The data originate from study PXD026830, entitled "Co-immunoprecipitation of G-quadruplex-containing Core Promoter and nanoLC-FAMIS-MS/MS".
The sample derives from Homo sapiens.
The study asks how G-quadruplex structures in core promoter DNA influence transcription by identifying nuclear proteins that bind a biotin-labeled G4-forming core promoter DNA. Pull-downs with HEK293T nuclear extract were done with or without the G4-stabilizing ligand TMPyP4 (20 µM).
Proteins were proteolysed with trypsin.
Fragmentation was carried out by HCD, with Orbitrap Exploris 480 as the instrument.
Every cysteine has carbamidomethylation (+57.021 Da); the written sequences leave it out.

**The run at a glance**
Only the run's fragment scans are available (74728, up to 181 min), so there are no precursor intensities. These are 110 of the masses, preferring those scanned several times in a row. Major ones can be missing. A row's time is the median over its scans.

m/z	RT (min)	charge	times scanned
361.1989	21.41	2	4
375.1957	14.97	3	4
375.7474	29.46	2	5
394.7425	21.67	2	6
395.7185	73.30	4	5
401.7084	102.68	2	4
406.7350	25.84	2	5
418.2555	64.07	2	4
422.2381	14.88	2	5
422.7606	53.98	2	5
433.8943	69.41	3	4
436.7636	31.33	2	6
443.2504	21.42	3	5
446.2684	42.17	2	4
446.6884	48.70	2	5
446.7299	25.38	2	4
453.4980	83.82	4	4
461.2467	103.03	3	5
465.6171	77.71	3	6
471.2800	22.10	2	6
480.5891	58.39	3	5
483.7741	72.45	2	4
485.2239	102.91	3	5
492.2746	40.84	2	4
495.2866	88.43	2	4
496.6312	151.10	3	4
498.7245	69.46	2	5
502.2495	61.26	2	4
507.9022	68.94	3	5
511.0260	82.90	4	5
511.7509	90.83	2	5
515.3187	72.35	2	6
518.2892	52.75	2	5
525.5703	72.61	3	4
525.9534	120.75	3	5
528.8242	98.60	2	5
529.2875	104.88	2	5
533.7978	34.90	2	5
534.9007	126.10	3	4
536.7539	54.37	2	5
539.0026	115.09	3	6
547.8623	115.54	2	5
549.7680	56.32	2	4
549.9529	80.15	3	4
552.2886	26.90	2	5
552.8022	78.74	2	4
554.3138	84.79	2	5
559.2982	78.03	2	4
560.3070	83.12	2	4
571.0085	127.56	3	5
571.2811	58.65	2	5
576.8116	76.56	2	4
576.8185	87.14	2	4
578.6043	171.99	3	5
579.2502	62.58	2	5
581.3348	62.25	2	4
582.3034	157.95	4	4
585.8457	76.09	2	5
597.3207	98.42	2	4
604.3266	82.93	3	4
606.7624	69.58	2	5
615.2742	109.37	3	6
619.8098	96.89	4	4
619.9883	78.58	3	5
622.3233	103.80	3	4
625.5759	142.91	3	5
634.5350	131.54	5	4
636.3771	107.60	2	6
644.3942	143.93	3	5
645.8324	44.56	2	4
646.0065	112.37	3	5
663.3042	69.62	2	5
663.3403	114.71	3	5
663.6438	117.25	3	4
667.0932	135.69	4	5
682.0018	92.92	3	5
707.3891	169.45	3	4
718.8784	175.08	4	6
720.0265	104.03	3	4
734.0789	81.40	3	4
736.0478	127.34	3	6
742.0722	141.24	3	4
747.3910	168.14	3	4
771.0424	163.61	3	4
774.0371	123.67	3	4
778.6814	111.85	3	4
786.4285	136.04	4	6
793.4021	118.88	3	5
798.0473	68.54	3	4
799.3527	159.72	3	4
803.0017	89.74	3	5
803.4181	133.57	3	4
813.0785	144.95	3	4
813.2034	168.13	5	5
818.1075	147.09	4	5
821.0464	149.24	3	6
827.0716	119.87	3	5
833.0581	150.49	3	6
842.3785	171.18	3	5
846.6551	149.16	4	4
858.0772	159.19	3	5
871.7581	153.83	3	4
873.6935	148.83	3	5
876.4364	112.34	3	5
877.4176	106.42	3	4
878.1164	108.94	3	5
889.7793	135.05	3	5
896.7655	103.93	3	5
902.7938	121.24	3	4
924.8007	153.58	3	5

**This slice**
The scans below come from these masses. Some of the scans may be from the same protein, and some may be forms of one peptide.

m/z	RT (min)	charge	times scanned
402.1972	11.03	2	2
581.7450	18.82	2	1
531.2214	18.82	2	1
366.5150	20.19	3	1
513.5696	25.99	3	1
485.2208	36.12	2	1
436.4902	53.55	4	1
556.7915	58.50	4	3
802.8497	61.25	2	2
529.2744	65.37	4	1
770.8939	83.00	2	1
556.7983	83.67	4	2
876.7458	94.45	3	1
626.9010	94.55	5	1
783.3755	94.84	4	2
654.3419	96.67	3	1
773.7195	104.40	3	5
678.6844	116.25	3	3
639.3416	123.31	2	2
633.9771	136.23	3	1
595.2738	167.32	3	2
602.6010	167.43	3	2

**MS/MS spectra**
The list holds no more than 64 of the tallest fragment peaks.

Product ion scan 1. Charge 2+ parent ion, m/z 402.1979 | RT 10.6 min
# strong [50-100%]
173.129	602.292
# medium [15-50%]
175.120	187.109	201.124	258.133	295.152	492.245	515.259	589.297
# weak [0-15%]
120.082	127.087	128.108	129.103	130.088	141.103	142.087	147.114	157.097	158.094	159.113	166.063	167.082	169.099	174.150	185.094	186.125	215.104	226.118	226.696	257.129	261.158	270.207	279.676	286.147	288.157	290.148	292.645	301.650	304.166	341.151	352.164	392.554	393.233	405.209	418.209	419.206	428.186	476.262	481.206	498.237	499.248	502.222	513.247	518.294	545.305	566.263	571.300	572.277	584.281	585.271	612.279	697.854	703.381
Fragment assignments:
ion	m/z
y1	175.120
y2	304.166
y3	405.209
y4	492.245
y5	589.297
y5++	295.152
b2	215.104
y1-NH3	158.094
y2-H2O	286.147
y5-NH3	572.277
a2	187.109
Top candidate: DVPSTER (prob. 95%)
From: Nucleolar transcription factor 1 (UBTF, P17480)
Further peaks fit a co-eluting peptide: SLSPQDR (2+, m/z 401.71): b2 201.124, b3 288.157, y2 290.148, y3 418.209, y4 515.259, y5 602.292

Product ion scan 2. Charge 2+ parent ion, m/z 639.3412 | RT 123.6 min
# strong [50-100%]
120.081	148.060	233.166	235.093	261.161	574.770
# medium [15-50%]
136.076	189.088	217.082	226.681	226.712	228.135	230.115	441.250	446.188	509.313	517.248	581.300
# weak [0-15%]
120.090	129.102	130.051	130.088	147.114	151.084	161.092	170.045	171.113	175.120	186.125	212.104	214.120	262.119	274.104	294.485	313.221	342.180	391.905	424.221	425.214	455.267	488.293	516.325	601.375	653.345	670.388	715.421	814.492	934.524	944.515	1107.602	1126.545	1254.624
Fragment assignments:
ion	m/z
y1	148.060
y2	235.093
b2	261.161
b5	488.293
b6	601.375
b7	715.421
b8	814.492
y1-H2O	130.051
y2-H2O	217.082
y4-H2O	446.188
a2	233.166
internal TS-CO	161.092
internal IG	171.113
internal NV-CO	186.125
internal TS	189.088
internal QT-H2O	212.104
internal NV	214.120
internal LN	228.135
internal QT	230.115
internal NVQ	342.180
internal LNVQ	455.267
immonium F	120.081
Top candidate: LFIGGLNVQTSE (prob. 99%)
From: Heterogeneous nuclear ribonucleoprotein A0 (HNRNPA0, Q13151)

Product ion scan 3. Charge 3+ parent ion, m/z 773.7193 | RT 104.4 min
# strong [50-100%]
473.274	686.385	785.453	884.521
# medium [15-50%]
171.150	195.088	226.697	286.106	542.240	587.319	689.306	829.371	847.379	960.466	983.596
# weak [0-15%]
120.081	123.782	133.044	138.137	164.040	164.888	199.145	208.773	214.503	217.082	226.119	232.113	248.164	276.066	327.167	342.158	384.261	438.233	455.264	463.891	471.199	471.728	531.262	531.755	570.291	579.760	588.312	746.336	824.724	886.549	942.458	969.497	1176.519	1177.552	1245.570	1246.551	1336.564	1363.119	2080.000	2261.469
Fragment assignments:
ion	m/z
y2	248.164
y4	473.274
y5	587.319
y6	686.385
y7	785.453
y8	884.521
y9	983.596
b2	195.088
b3	342.158
b4	471.199
b5	542.240
b6	689.306
b7	746.336
b8	847.379
b9	960.466
b10++	531.262
b11	1176.519
b12	1336.564
y4-H2O	455.264
y5-NH3	570.291
b8-H2O	829.371
b9-H2O	942.458
b9-H2O++	471.728
b11-H2O++	579.760
internal VV-CO	171.150
internal VV	199.145
internal TD	217.082
internal PQ	226.119
internal DC	276.066
internal PQT	327.167
immonium F	120.081
immonium C(cam)	133.044
Top candidate: GHFEAFGTLTDCVVVVNPQTK (prob. 99%)
From: Heterogeneous nuclear ribonucleoprotein A0 (HNRNPA0, Q13151)

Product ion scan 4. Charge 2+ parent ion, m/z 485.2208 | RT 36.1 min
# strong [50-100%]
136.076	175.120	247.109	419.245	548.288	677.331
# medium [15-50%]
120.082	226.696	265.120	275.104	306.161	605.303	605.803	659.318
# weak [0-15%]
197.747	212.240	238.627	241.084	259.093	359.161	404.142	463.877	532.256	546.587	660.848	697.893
Fragment assignments:
ion	m/z
y1	175.120
y2	306.161
y3	419.245
y4	548.288
y5	677.331
y5-H2O	659.318
b2-H2O	275.104
b3-H2O	404.142
a2	265.120
internal EE-H2O	241.084
internal EE	259.093
immonium Y	136.076
Top candidate: EYEEIMR (prob. 99%)
From: Nucleolar transcription factor 1 (UBTF, P17480)

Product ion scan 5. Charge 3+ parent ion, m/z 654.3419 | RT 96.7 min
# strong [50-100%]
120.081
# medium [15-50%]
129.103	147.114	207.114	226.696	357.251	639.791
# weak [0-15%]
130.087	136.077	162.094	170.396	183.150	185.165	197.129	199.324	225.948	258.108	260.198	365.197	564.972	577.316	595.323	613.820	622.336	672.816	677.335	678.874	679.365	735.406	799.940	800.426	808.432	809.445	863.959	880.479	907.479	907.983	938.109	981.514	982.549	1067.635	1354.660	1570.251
Fragment assignments:
ion	m/z
y1	147.114
y2	260.198
y3	357.251
y11++	622.336
y12++	678.874
y13++	735.406
y14++	799.940
y15++	863.959
y16++	907.479
b12	1354.660
y1-H2O	129.103
y1-NH3	130.087
y11-NH3++	613.820
a2	207.114
internal QE	258.108
internal LNH	365.197
immonium F	120.081
y16++ isotope	907.983
Top candidate: FSQELLSNGELNHLPLK + a sodium ion in place of a proton (+21.982 Da) (site open) (prob. 90%)
From: Nucleolar transcription factor 1 (UBTF, P17480)

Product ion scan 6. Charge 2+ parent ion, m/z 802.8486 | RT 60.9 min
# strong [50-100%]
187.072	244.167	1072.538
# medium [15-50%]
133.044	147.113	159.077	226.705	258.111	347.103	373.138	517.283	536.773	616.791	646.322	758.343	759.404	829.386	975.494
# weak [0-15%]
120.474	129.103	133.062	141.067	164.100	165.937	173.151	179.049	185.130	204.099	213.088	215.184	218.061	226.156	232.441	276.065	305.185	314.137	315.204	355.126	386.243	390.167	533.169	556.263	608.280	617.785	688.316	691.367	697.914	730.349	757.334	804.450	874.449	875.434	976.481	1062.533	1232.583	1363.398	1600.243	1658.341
Fragment assignments:
ion	m/z
y1	147.113
y2	244.167
y3	315.204
y4	386.243
y5	517.283
y6	646.322
y7	759.404
y8	874.449
y9	975.494
y10	1072.538
y10++	536.773
y11	1232.583
y11++	616.791
b2	187.072
b3	258.111
b4	373.138
b5	533.169
y1-H2O	129.103
y2-H2O	226.156
y11-NH3++	608.280
b4-H2O	355.126
a2	159.077
internal DC	276.065
internal PTD	314.137
internal ADC	347.103
internal PTDLE	556.263
immonium C(cam)	133.044
Top candidate: GEADCPTDLEMAAPK (prob. 99%)
From: Nucleolar transcription factor 1 (UBTF, P17480)

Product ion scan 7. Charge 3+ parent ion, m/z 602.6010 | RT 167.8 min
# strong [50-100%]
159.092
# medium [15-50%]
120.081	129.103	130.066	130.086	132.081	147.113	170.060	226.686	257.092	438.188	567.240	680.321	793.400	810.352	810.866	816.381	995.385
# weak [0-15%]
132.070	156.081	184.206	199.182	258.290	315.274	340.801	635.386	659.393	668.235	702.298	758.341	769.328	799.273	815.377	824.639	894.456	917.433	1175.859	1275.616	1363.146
Fragment assignments:
ion	m/z
y1	147.113
y3	438.188
y4	567.240
y5	680.321
y6	793.400
y7	894.456
y13++	810.352
b5	668.235
b6	799.273
y1-H2O	129.103
y1-NH3	130.086
y12-NH3++	758.341
b8-H2O	995.385
immonium W	159.092
Top candidate: WSQEDMLTLLECMK, carrying a sodium ion in place of a proton (+21.982 Da) at an undetermined site (prob. 90%)
From: Nucleolar transcription factor 1 (UBTF, P17480)

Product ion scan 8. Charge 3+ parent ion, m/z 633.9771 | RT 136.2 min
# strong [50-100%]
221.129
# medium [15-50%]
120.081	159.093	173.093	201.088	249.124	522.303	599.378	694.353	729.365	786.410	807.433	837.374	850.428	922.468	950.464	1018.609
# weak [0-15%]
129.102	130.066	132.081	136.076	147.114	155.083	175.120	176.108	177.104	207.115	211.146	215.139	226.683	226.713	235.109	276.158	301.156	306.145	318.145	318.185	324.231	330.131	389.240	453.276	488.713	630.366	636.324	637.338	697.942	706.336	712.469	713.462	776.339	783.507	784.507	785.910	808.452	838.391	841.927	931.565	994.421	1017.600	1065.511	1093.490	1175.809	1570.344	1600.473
Fragment assignments: no ion series assigned
Top candidate: unassigned

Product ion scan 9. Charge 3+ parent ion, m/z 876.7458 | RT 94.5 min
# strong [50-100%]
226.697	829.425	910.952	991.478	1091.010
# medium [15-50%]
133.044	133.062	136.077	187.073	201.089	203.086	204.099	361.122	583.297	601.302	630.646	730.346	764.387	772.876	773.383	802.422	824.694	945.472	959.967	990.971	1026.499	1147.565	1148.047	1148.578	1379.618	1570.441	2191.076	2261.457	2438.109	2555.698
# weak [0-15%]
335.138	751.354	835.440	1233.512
Fragment assignments:
ion	m/z
y1	133.062
y2	204.099
y3	335.138
b7	802.422
b14++	772.876
b15++	829.425
b16++	910.952
b17++	990.971
b18++	1026.499
b19++	1091.010
b20++	1147.565
y2-NH3	187.073
internal AE	201.089
internal MA	203.086
internal CAE	361.122
immonium C(cam)	133.044
immonium Y	136.077
b14++ isotope	773.383
b17++ isotope	991.478
Top candidate: FDGRPTKPPPNSYSLYCAELMAN (prob. 90%)
From: Nucleolar transcription factor 1 (UBTF, P17480)

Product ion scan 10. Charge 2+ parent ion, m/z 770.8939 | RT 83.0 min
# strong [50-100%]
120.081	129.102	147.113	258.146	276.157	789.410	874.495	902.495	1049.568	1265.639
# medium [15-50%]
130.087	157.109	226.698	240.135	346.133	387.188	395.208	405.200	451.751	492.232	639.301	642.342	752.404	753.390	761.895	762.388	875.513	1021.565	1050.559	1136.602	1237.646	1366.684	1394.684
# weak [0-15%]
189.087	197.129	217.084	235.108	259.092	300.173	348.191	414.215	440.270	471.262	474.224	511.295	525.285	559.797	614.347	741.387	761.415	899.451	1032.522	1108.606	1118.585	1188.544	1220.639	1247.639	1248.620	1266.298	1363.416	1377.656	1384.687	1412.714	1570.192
Fragment assignments:
ion	m/z
y1	147.113
y2	276.157
y3	405.200
y4	492.232
y5	639.301
y7	899.451
y12	1384.687
b6	642.342
b7	789.410
b7++	395.208
b8	902.495
b8++	451.751
b9	1049.568
b9++	525.285
b10	1136.602
b11	1265.639
b12	1394.684
y1-H2O	129.102
y1-NH3	130.087
y2-H2O	258.146
y3-H2O	387.188
y4-H2O	474.224
y12-H2O	1366.684
b10-H2O	1118.585
b10-H2O++	559.797
b11-H2O	1247.639
b11-NH3	1248.620
b12-NH3	1377.656
a6	614.347
a7	761.415
a8	874.495
a9	1021.565
a10	1108.606
a11	1237.646
parent-H2O++	761.895
parent-NH3++	762.388
internal SE-CO	189.087
internal PV	197.129
internal SE	217.084
internal FS	235.108
internal EE	259.092
internal IFS	348.191
immonium F	120.081
Top candidate: RPVSAMFIFSEEK (prob. 99%)
From: Nucleolar transcription factor 1 (UBTF, P17480)

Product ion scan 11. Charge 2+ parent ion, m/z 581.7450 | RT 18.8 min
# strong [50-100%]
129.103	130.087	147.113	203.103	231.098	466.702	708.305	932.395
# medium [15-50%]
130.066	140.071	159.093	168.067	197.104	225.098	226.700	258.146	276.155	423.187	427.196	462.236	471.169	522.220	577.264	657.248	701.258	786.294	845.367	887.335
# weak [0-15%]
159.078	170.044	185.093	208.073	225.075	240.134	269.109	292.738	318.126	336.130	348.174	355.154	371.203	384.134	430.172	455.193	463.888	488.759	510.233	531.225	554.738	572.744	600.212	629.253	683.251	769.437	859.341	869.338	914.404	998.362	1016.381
Fragment assignments:
ion	m/z
y1	147.113
y2	276.155
y3	462.236
y4	577.264
y5	708.305
y6	845.367
y6++	423.187
y7	932.395
y7++	466.702
y8++	531.225
b2	231.098
b4	455.193
b6	701.258
b7	887.335
b8	1016.381
y1-H2O	129.103
y1-NH3	130.087
y2-H2O	258.146
y8-H2O++	522.220
b6-H2O	683.251
b8-H2O	998.362
a2	203.103
a4	427.196
a7	859.341
parent-H2O++	572.744
internal SH-CO	197.104
internal SH	225.098
internal HM	269.109
internal HMD	384.134
internal SHMD	471.169
immonium W	159.093
Top candidate: TESHMDWEK (prob. 99%)
From: Nucleolar transcription factor 1 (UBTF, P17480)

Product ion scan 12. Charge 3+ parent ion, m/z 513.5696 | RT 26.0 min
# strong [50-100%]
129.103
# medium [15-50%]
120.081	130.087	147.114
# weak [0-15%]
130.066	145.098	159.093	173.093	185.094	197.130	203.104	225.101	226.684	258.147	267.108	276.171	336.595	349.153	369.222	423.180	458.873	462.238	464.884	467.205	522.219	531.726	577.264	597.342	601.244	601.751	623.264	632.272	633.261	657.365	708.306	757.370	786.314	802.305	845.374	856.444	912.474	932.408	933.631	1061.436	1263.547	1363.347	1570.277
Relative to scan 11, this peptide measures about 376.21 Da heavier. The peaks in common include that scan's y1, y3, y4, y5, y6, y6++ and y7. Shifted by that mass: scan 11's b7 to 1263.547 (b10 here).
Fragment assignments:
ion	m/z
y1	147.114
y3	462.238
y4	577.264
y5	708.306
y6	845.374
y6++	423.180
y7	932.408
y8	1061.436
b2	276.171
b10	1263.547
b10++	632.272
y1-H2O	129.103
y1-NH3	130.087
y2-H2O	258.147
y2-NH3++	130.066
y8-H2O++	522.219
b10-H2O++	623.264
internal TT-H2O	185.094
internal TT	203.104
internal SH	225.101
immonium F	120.081
immonium W	159.093
Top candidate: FKTTESHMDWEK (prob. 99%)
From: Nucleolar transcription factor 1 (UBTF, P17480)

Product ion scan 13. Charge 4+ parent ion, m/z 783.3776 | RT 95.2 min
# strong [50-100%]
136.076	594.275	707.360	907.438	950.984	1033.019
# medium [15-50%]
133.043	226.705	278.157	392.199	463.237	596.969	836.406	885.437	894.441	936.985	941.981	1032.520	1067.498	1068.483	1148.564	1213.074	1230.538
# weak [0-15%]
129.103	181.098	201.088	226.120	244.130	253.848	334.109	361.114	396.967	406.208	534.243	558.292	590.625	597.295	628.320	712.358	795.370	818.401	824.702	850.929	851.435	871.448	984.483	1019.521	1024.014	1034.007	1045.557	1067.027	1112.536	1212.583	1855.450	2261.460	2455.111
Fragment assignments:
ion	m/z
y2	278.157
y3	392.199
y4	463.237
y5	594.275
y6	707.360
y7	836.406
y8	907.438
y9++	534.243
y10	1230.538
b2	244.130
b9	1045.557
b15++	850.929
b16++	894.441
b17++	950.984
b18++	1032.520
b19++	1112.536
b21++	1212.583
y1-H2O	129.103
y7-H2O	818.401
b2-H2O	226.120
b16-H2O++	885.437
b17-H2O++	941.981
b18-NH3++	1024.014
internal AE	201.088
internal PPPN	406.208
immonium C(cam)	133.043
immonium Y	136.076
b15++ isotope	851.435
b18++ isotope	1033.019
b21++ isotope	1213.074
Top candidate: DKFDGRPTKPPPNSYSLYCAELMANMK (prob. 99%)
From: Nucleolar transcription factor 1 (UBTF, P17480)

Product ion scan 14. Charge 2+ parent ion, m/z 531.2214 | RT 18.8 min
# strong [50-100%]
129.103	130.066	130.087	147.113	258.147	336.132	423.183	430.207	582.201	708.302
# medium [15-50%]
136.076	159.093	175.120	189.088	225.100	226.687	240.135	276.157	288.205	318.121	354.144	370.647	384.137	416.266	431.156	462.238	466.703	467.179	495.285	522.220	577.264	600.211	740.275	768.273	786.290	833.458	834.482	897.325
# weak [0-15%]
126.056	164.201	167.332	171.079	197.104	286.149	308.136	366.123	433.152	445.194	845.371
Relative to scan 11, this peptide measures about 101.05 Da lighter. Shared peaks include scan 11's y1, y2, y3, y4, y5, y6, y6++ and y7++. Shifted by that mass: scan 11's b4 to 354.144 (b3 here), b6 to 600.211 (b5 here), b7 to 786.290 (b6 here).
Fragment assignments:
ion	m/z
y1	147.113
y2	276.157
y3	462.238
y4	577.264
y5	708.302
y6	845.371
y6++	423.183
y7++	466.703
b3	354.144
b5	600.211
b6	786.290
y1-H2O	129.103
y1-NH3	130.087
y2-H2O	258.147
b3-H2O	336.132
b4-H2O	467.179
b5-H2O	582.201
b6-H2O	768.273
b7-H2O	897.325
a2	189.088
parent-H2O++	522.220
internal SH-CO	197.104
internal SH	225.100
internal HMD	384.137
internal DWE	431.156
immonium W	159.093
Top candidate: ESHMDWEK (prob. 99%)
From: Nucleolar transcription factor 1 (UBTF, P17480)

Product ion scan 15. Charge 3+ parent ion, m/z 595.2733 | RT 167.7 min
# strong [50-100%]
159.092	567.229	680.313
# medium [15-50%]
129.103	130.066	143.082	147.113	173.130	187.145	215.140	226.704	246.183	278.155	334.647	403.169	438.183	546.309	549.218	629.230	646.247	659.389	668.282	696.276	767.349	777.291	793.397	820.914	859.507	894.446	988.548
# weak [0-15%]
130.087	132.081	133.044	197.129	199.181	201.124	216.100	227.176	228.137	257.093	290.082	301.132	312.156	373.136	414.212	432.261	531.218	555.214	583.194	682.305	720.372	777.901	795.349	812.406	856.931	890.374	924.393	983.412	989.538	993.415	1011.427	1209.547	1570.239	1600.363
Relative to scan 7, the neutral mass is about 21.98 Da lighter. Shared peaks include that scan's y1, y3, y4, y5, y6 and y7. Shifted by that mass: scan 7's b5 to 646.247, b6 to 777.291.
Fragment assignments:
ion	m/z
y1	147.113
y2	278.155
y3	438.183
y4	567.229
y5	680.313
y6	793.397
y7	894.446
b4	531.218
b5	646.247
b6	777.291
b7	890.374
y1-H2O	129.103
y1-NH3	130.087
y4-H2O	549.218
internal LT-CO	187.145
internal LT-H2O	197.129
internal LL-CO	199.181
internal LT	215.140
internal SQ	216.100
internal LL	227.176
internal EC	290.082
internal QED	373.136
internal LEC	403.169
immonium C(cam)	133.044
immonium W	159.092
Top candidate: WSQEDMLTLLECMK (prob. 99%)
From: Nucleolar transcription factor 1 (UBTF, P17480)

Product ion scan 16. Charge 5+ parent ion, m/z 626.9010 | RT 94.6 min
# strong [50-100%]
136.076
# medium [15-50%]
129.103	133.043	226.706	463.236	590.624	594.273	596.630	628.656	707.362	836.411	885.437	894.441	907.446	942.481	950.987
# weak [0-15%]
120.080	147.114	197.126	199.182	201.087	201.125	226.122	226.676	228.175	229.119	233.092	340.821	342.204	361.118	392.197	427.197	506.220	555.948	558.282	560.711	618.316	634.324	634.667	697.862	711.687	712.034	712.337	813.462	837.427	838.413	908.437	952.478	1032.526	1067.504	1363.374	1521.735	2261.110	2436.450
The same neutral mass as scan 13, at another charge. Shared peaks include scan 13's b17++, b18++, y3, y4, y5, y6, y7 and y8.
Fragment assignments:
ion	m/z
y1	147.114
y3	392.197
y4	463.236
y5	594.273
y6	707.362
y7	836.411
y8	907.446
b4	506.220
b16++	894.441
b16+++	596.630
b17++	950.987
b17+++	634.324
b18++	1032.526
y1-H2O	129.103
b2-H2O	226.122
b16-H2O++	885.437
b17-NH3++	942.481
internal AE	201.087
internal SL	201.125
internal CAE	361.118
immonium F	120.080
immonium C(cam)	133.043
immonium Y	136.076
Top candidate: DKFDGRPTKPPPNSYSLYCAELMANMK (prob. 90%)
From: Nucleolar transcription factor 1 (UBTF, P17480)

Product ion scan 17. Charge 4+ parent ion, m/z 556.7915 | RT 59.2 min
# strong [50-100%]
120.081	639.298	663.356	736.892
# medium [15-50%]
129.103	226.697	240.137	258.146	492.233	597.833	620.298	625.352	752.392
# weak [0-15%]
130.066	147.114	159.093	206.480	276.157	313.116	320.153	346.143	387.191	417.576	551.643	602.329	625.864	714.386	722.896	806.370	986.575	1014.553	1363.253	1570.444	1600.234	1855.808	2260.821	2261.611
Against scan 10, the neutral mass is about 683.36 Da heavier. Recurring here: that scan's y1, y2, y4 and y5. Shifted by that mass, divided by the ion's charge: scan 10's b7++ to 736.892 (b14++ here).
Fragment assignments:
ion	m/z
y1	147.114
y2	276.157
y4	492.233
y5	639.298
y5++	320.153
y6	752.392
b12++	597.833
b13++	663.356
b14++	736.892
y1-H2O	129.103
y2-H2O	258.146
y3-H2O	387.191
b4-H2O	313.116
immonium F	120.081
Top candidate: GGSEKPKRPVSAMFIFSEEK (prob. 90%)
From: Nucleolar transcription factor 1 (UBTF, P17480)

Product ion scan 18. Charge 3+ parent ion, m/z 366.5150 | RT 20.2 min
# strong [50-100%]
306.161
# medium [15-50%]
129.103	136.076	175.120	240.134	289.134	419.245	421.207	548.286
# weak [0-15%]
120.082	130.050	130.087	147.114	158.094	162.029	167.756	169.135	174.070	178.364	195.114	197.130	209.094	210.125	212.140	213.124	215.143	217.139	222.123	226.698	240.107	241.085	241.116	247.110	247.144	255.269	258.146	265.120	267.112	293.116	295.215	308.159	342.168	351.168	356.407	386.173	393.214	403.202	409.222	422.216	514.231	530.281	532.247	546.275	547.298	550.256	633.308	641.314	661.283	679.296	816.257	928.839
Compared with scan 4, the neutral mass is about 128.10 Da heavier. The peaks in common include that scan's y1, y2, y3 and y4.
Fragment assignments:
ion	m/z
y1	175.120
y2	306.161
y3	419.245
y3++	210.125
y4	548.286
b2	258.146
b3	421.207
b4	550.256
b5	679.296
y1-NH3	158.094
y2-NH3	289.134
y4-H2O	530.281
b2-H2O	240.134
b2-NH3	241.116
b3-H2O	403.202
b4-H2O	532.247
b5-H2O	661.283
a3	393.214
internal EY-CO	265.120
internal EY	293.116
immonium Y	136.076
Top candidate: KEYEEIMR (prob. 99%)
From: Nucleolar transcription factor 1 (UBTF, P17480)

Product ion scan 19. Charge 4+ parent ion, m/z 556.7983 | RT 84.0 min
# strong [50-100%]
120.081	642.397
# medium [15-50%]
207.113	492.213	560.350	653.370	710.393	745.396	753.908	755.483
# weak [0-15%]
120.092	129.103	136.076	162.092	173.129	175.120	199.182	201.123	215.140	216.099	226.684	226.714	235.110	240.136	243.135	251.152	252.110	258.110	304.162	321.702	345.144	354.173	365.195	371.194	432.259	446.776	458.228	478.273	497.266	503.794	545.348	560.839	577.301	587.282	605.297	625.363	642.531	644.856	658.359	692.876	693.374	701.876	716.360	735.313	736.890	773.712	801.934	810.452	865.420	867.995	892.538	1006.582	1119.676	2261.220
Fragment assignments:
ion	m/z
y1	175.120
y2	304.162
y3	432.259
y4	545.348
y5	642.397
y5++	321.702
y6	755.483
y7	892.538
y7++	446.776
y8	1006.582
y8++	503.794
y9	1119.676
y11++	653.370
y12++	710.393
y13++	753.908
y14++	810.452
b2	235.110
b4	492.213
b5	605.297
y5-NH3	625.363
y11-NH3++	644.856
y12-NH3++	701.876
y13-NH3++	745.396
y14-NH3++	801.934
b5-H2O	587.282
a2	207.113
a5	577.301
internal LS-CO	173.129
internal LS	201.123
internal EL-CO	215.140
internal SQ	216.099
internal EL	243.135
internal HL	251.152
internal NH	252.110
internal QE	258.110
internal SQE	345.144
internal LNH	365.195
internal QEL	371.194
internal SQEL	458.228
immonium F	120.081
Top candidate: FSQELLSNGELNHLPLKER (prob. 99%)
From: Nucleolar transcription factor 1 (UBTF, P17480)

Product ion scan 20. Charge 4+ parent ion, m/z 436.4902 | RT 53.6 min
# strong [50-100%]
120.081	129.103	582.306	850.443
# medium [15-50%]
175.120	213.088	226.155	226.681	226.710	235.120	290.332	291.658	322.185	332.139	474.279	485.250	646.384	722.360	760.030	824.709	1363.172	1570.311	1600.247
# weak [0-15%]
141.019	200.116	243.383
Fragment assignments:
ion	m/z
y1	175.120
y2	322.185
y3	485.250
y4	582.306
y4++	291.658
b2	235.120
b6	722.360
b7	850.443
b3-H2O	332.139
internal PD	213.088
internal PK	226.155
immonium F	120.081
Top candidate: HPDFPKKPLTPYFR (prob. 99%)
From: Nucleolar transcription factor 1 (UBTF, P17480)

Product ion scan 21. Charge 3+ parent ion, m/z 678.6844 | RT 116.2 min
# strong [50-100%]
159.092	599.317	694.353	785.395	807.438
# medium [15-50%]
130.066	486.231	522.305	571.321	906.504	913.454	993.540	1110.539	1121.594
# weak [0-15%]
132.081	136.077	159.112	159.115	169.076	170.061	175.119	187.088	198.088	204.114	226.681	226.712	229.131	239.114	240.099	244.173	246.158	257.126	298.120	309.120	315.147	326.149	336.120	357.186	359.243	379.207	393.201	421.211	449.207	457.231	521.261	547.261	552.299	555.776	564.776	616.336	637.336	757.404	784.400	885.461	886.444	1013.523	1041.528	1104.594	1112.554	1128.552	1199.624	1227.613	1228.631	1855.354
Fragment assignments:
ion	m/z
y1	175.119
y2	246.158
y3	359.243
y4	522.305
y5	637.336
y6	694.353
y7	807.438
y8	906.504
y9	993.540
y10	1121.594
b3	357.186
b4	486.231
b5	599.317
b6	785.395
b6++	393.201
b7	913.454
b7++	457.231
b8++	521.261
b9	1128.552
b9++	564.776
b10	1227.613
y2-NH3	229.131
y10-H2O++	552.299
b9-H2O	1110.539
b9-H2O++	555.776
b15-NH3++	886.444
a5	571.321
a6	757.404
a7	885.461
a10	1199.624
internal QQ	257.126
internal WQ	315.147
internal GDY	336.120
internal IGDY	449.207
immonium Y	136.077
immonium W	159.092
Top candidate: RAEEIWQQSVIGDYLAR (prob. 99%)
From: Nucleolar transcription factor 1 (UBTF, P17480)

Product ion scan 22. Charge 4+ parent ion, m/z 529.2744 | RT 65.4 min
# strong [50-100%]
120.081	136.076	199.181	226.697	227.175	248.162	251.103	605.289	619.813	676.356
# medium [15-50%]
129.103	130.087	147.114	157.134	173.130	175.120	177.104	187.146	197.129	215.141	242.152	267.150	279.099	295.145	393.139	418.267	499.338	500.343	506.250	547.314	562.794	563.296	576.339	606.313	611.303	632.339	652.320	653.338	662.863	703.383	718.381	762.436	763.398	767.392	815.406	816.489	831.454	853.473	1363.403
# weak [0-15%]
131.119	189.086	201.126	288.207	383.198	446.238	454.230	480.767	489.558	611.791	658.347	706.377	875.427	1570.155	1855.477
Fragment assignments:
ion	m/z
y1	147.114
y2	248.162
y4	418.267
y5	547.314
y6	676.356
y7	763.398
b2	279.099
b8++	506.250
b9++	562.794
b10++	619.813
y1-H2O	129.103
y1-NH3	130.087
y4-NH3++	201.126
y6-H2O	658.347
b6-H2O	767.392
b10-NH3++	611.303
a2	251.103
internal PELN	454.230
immonium Y	136.076
b9++ isotope	563.296
Top candidate: DYIQKHPELNISEEGITK (prob. 99%)
From: Nucleolar transcription factor 1 (UBTF, P17480)

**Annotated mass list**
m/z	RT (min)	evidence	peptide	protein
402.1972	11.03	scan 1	DVPSTER	UBTF
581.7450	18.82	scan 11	TESHMDWEK	UBTF
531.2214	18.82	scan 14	ESHMDWEK	UBTF
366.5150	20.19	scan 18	KEYEEIMR	UBTF
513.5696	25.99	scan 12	FKTTESHMDWEK	UBTF
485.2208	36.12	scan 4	EYEEIMR	UBTF
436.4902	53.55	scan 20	HPDFPKKPLTPYFR	UBTF
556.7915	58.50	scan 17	GGSEKPKRPVSAMFIFSEEK	UBTF
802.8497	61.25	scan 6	GEADCPTDLEMAAPK	UBTF
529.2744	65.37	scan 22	DYIQKHPELNISEEGITK	UBTF
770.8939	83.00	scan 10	RPVSAMFIFSEEK	UBTF
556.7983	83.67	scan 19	FSQELLSNGELNHLPLKER	UBTF
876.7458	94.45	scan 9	FDGRPTKPPPNSYSLYCAELMAN	UBTF
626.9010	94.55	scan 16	DKFDGRPTKPPPNSYSLYCAELMANMK	UBTF
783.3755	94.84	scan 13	DKFDGRPTKPPPNSYSLYCAELMANMK	UBTF
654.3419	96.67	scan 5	FSQELLSNGELNHLPLK, carrying a sodium ion in place of a proton (+21.982 Da) at an undetermined site	UBTF
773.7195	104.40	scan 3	GHFEAFGTLTDCVVVVNPQTK	HNRNPA0
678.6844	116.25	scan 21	RAEEIWQQSVIGDYLAR	UBTF
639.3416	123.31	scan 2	LFIGGLNVQTSE	HNRNPA0
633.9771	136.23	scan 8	unknown	-
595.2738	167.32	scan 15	WSQEDMLTLLECMK	UBTF
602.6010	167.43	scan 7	WSQEDMLTLLECMK with a sodium ion in place of a proton (+21.982 Da) (unlocalised)	UBTF

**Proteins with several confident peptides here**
- Scans 1, 4, 5, 6, 7, 9, 10, 11, 12, 13, 14, 15, 16, 17, 18, 19, 20, 21 and 22: 17 peptides of Nucleolar transcription factor 1 (UBTF, P17480). These scans cover residues 3-17, 22-35, 46-57, 108-121, 254-279, 291-324, 402-421, 487-503 and 578-596 of its 764 residues.
- Scans 2 and 3: 2 peptides of Heterogeneous nuclear ribonucleoprotein A0 (HNRNPA0, Q13151). These scans cover residues 9-20 and 25-45 of its 305 residues.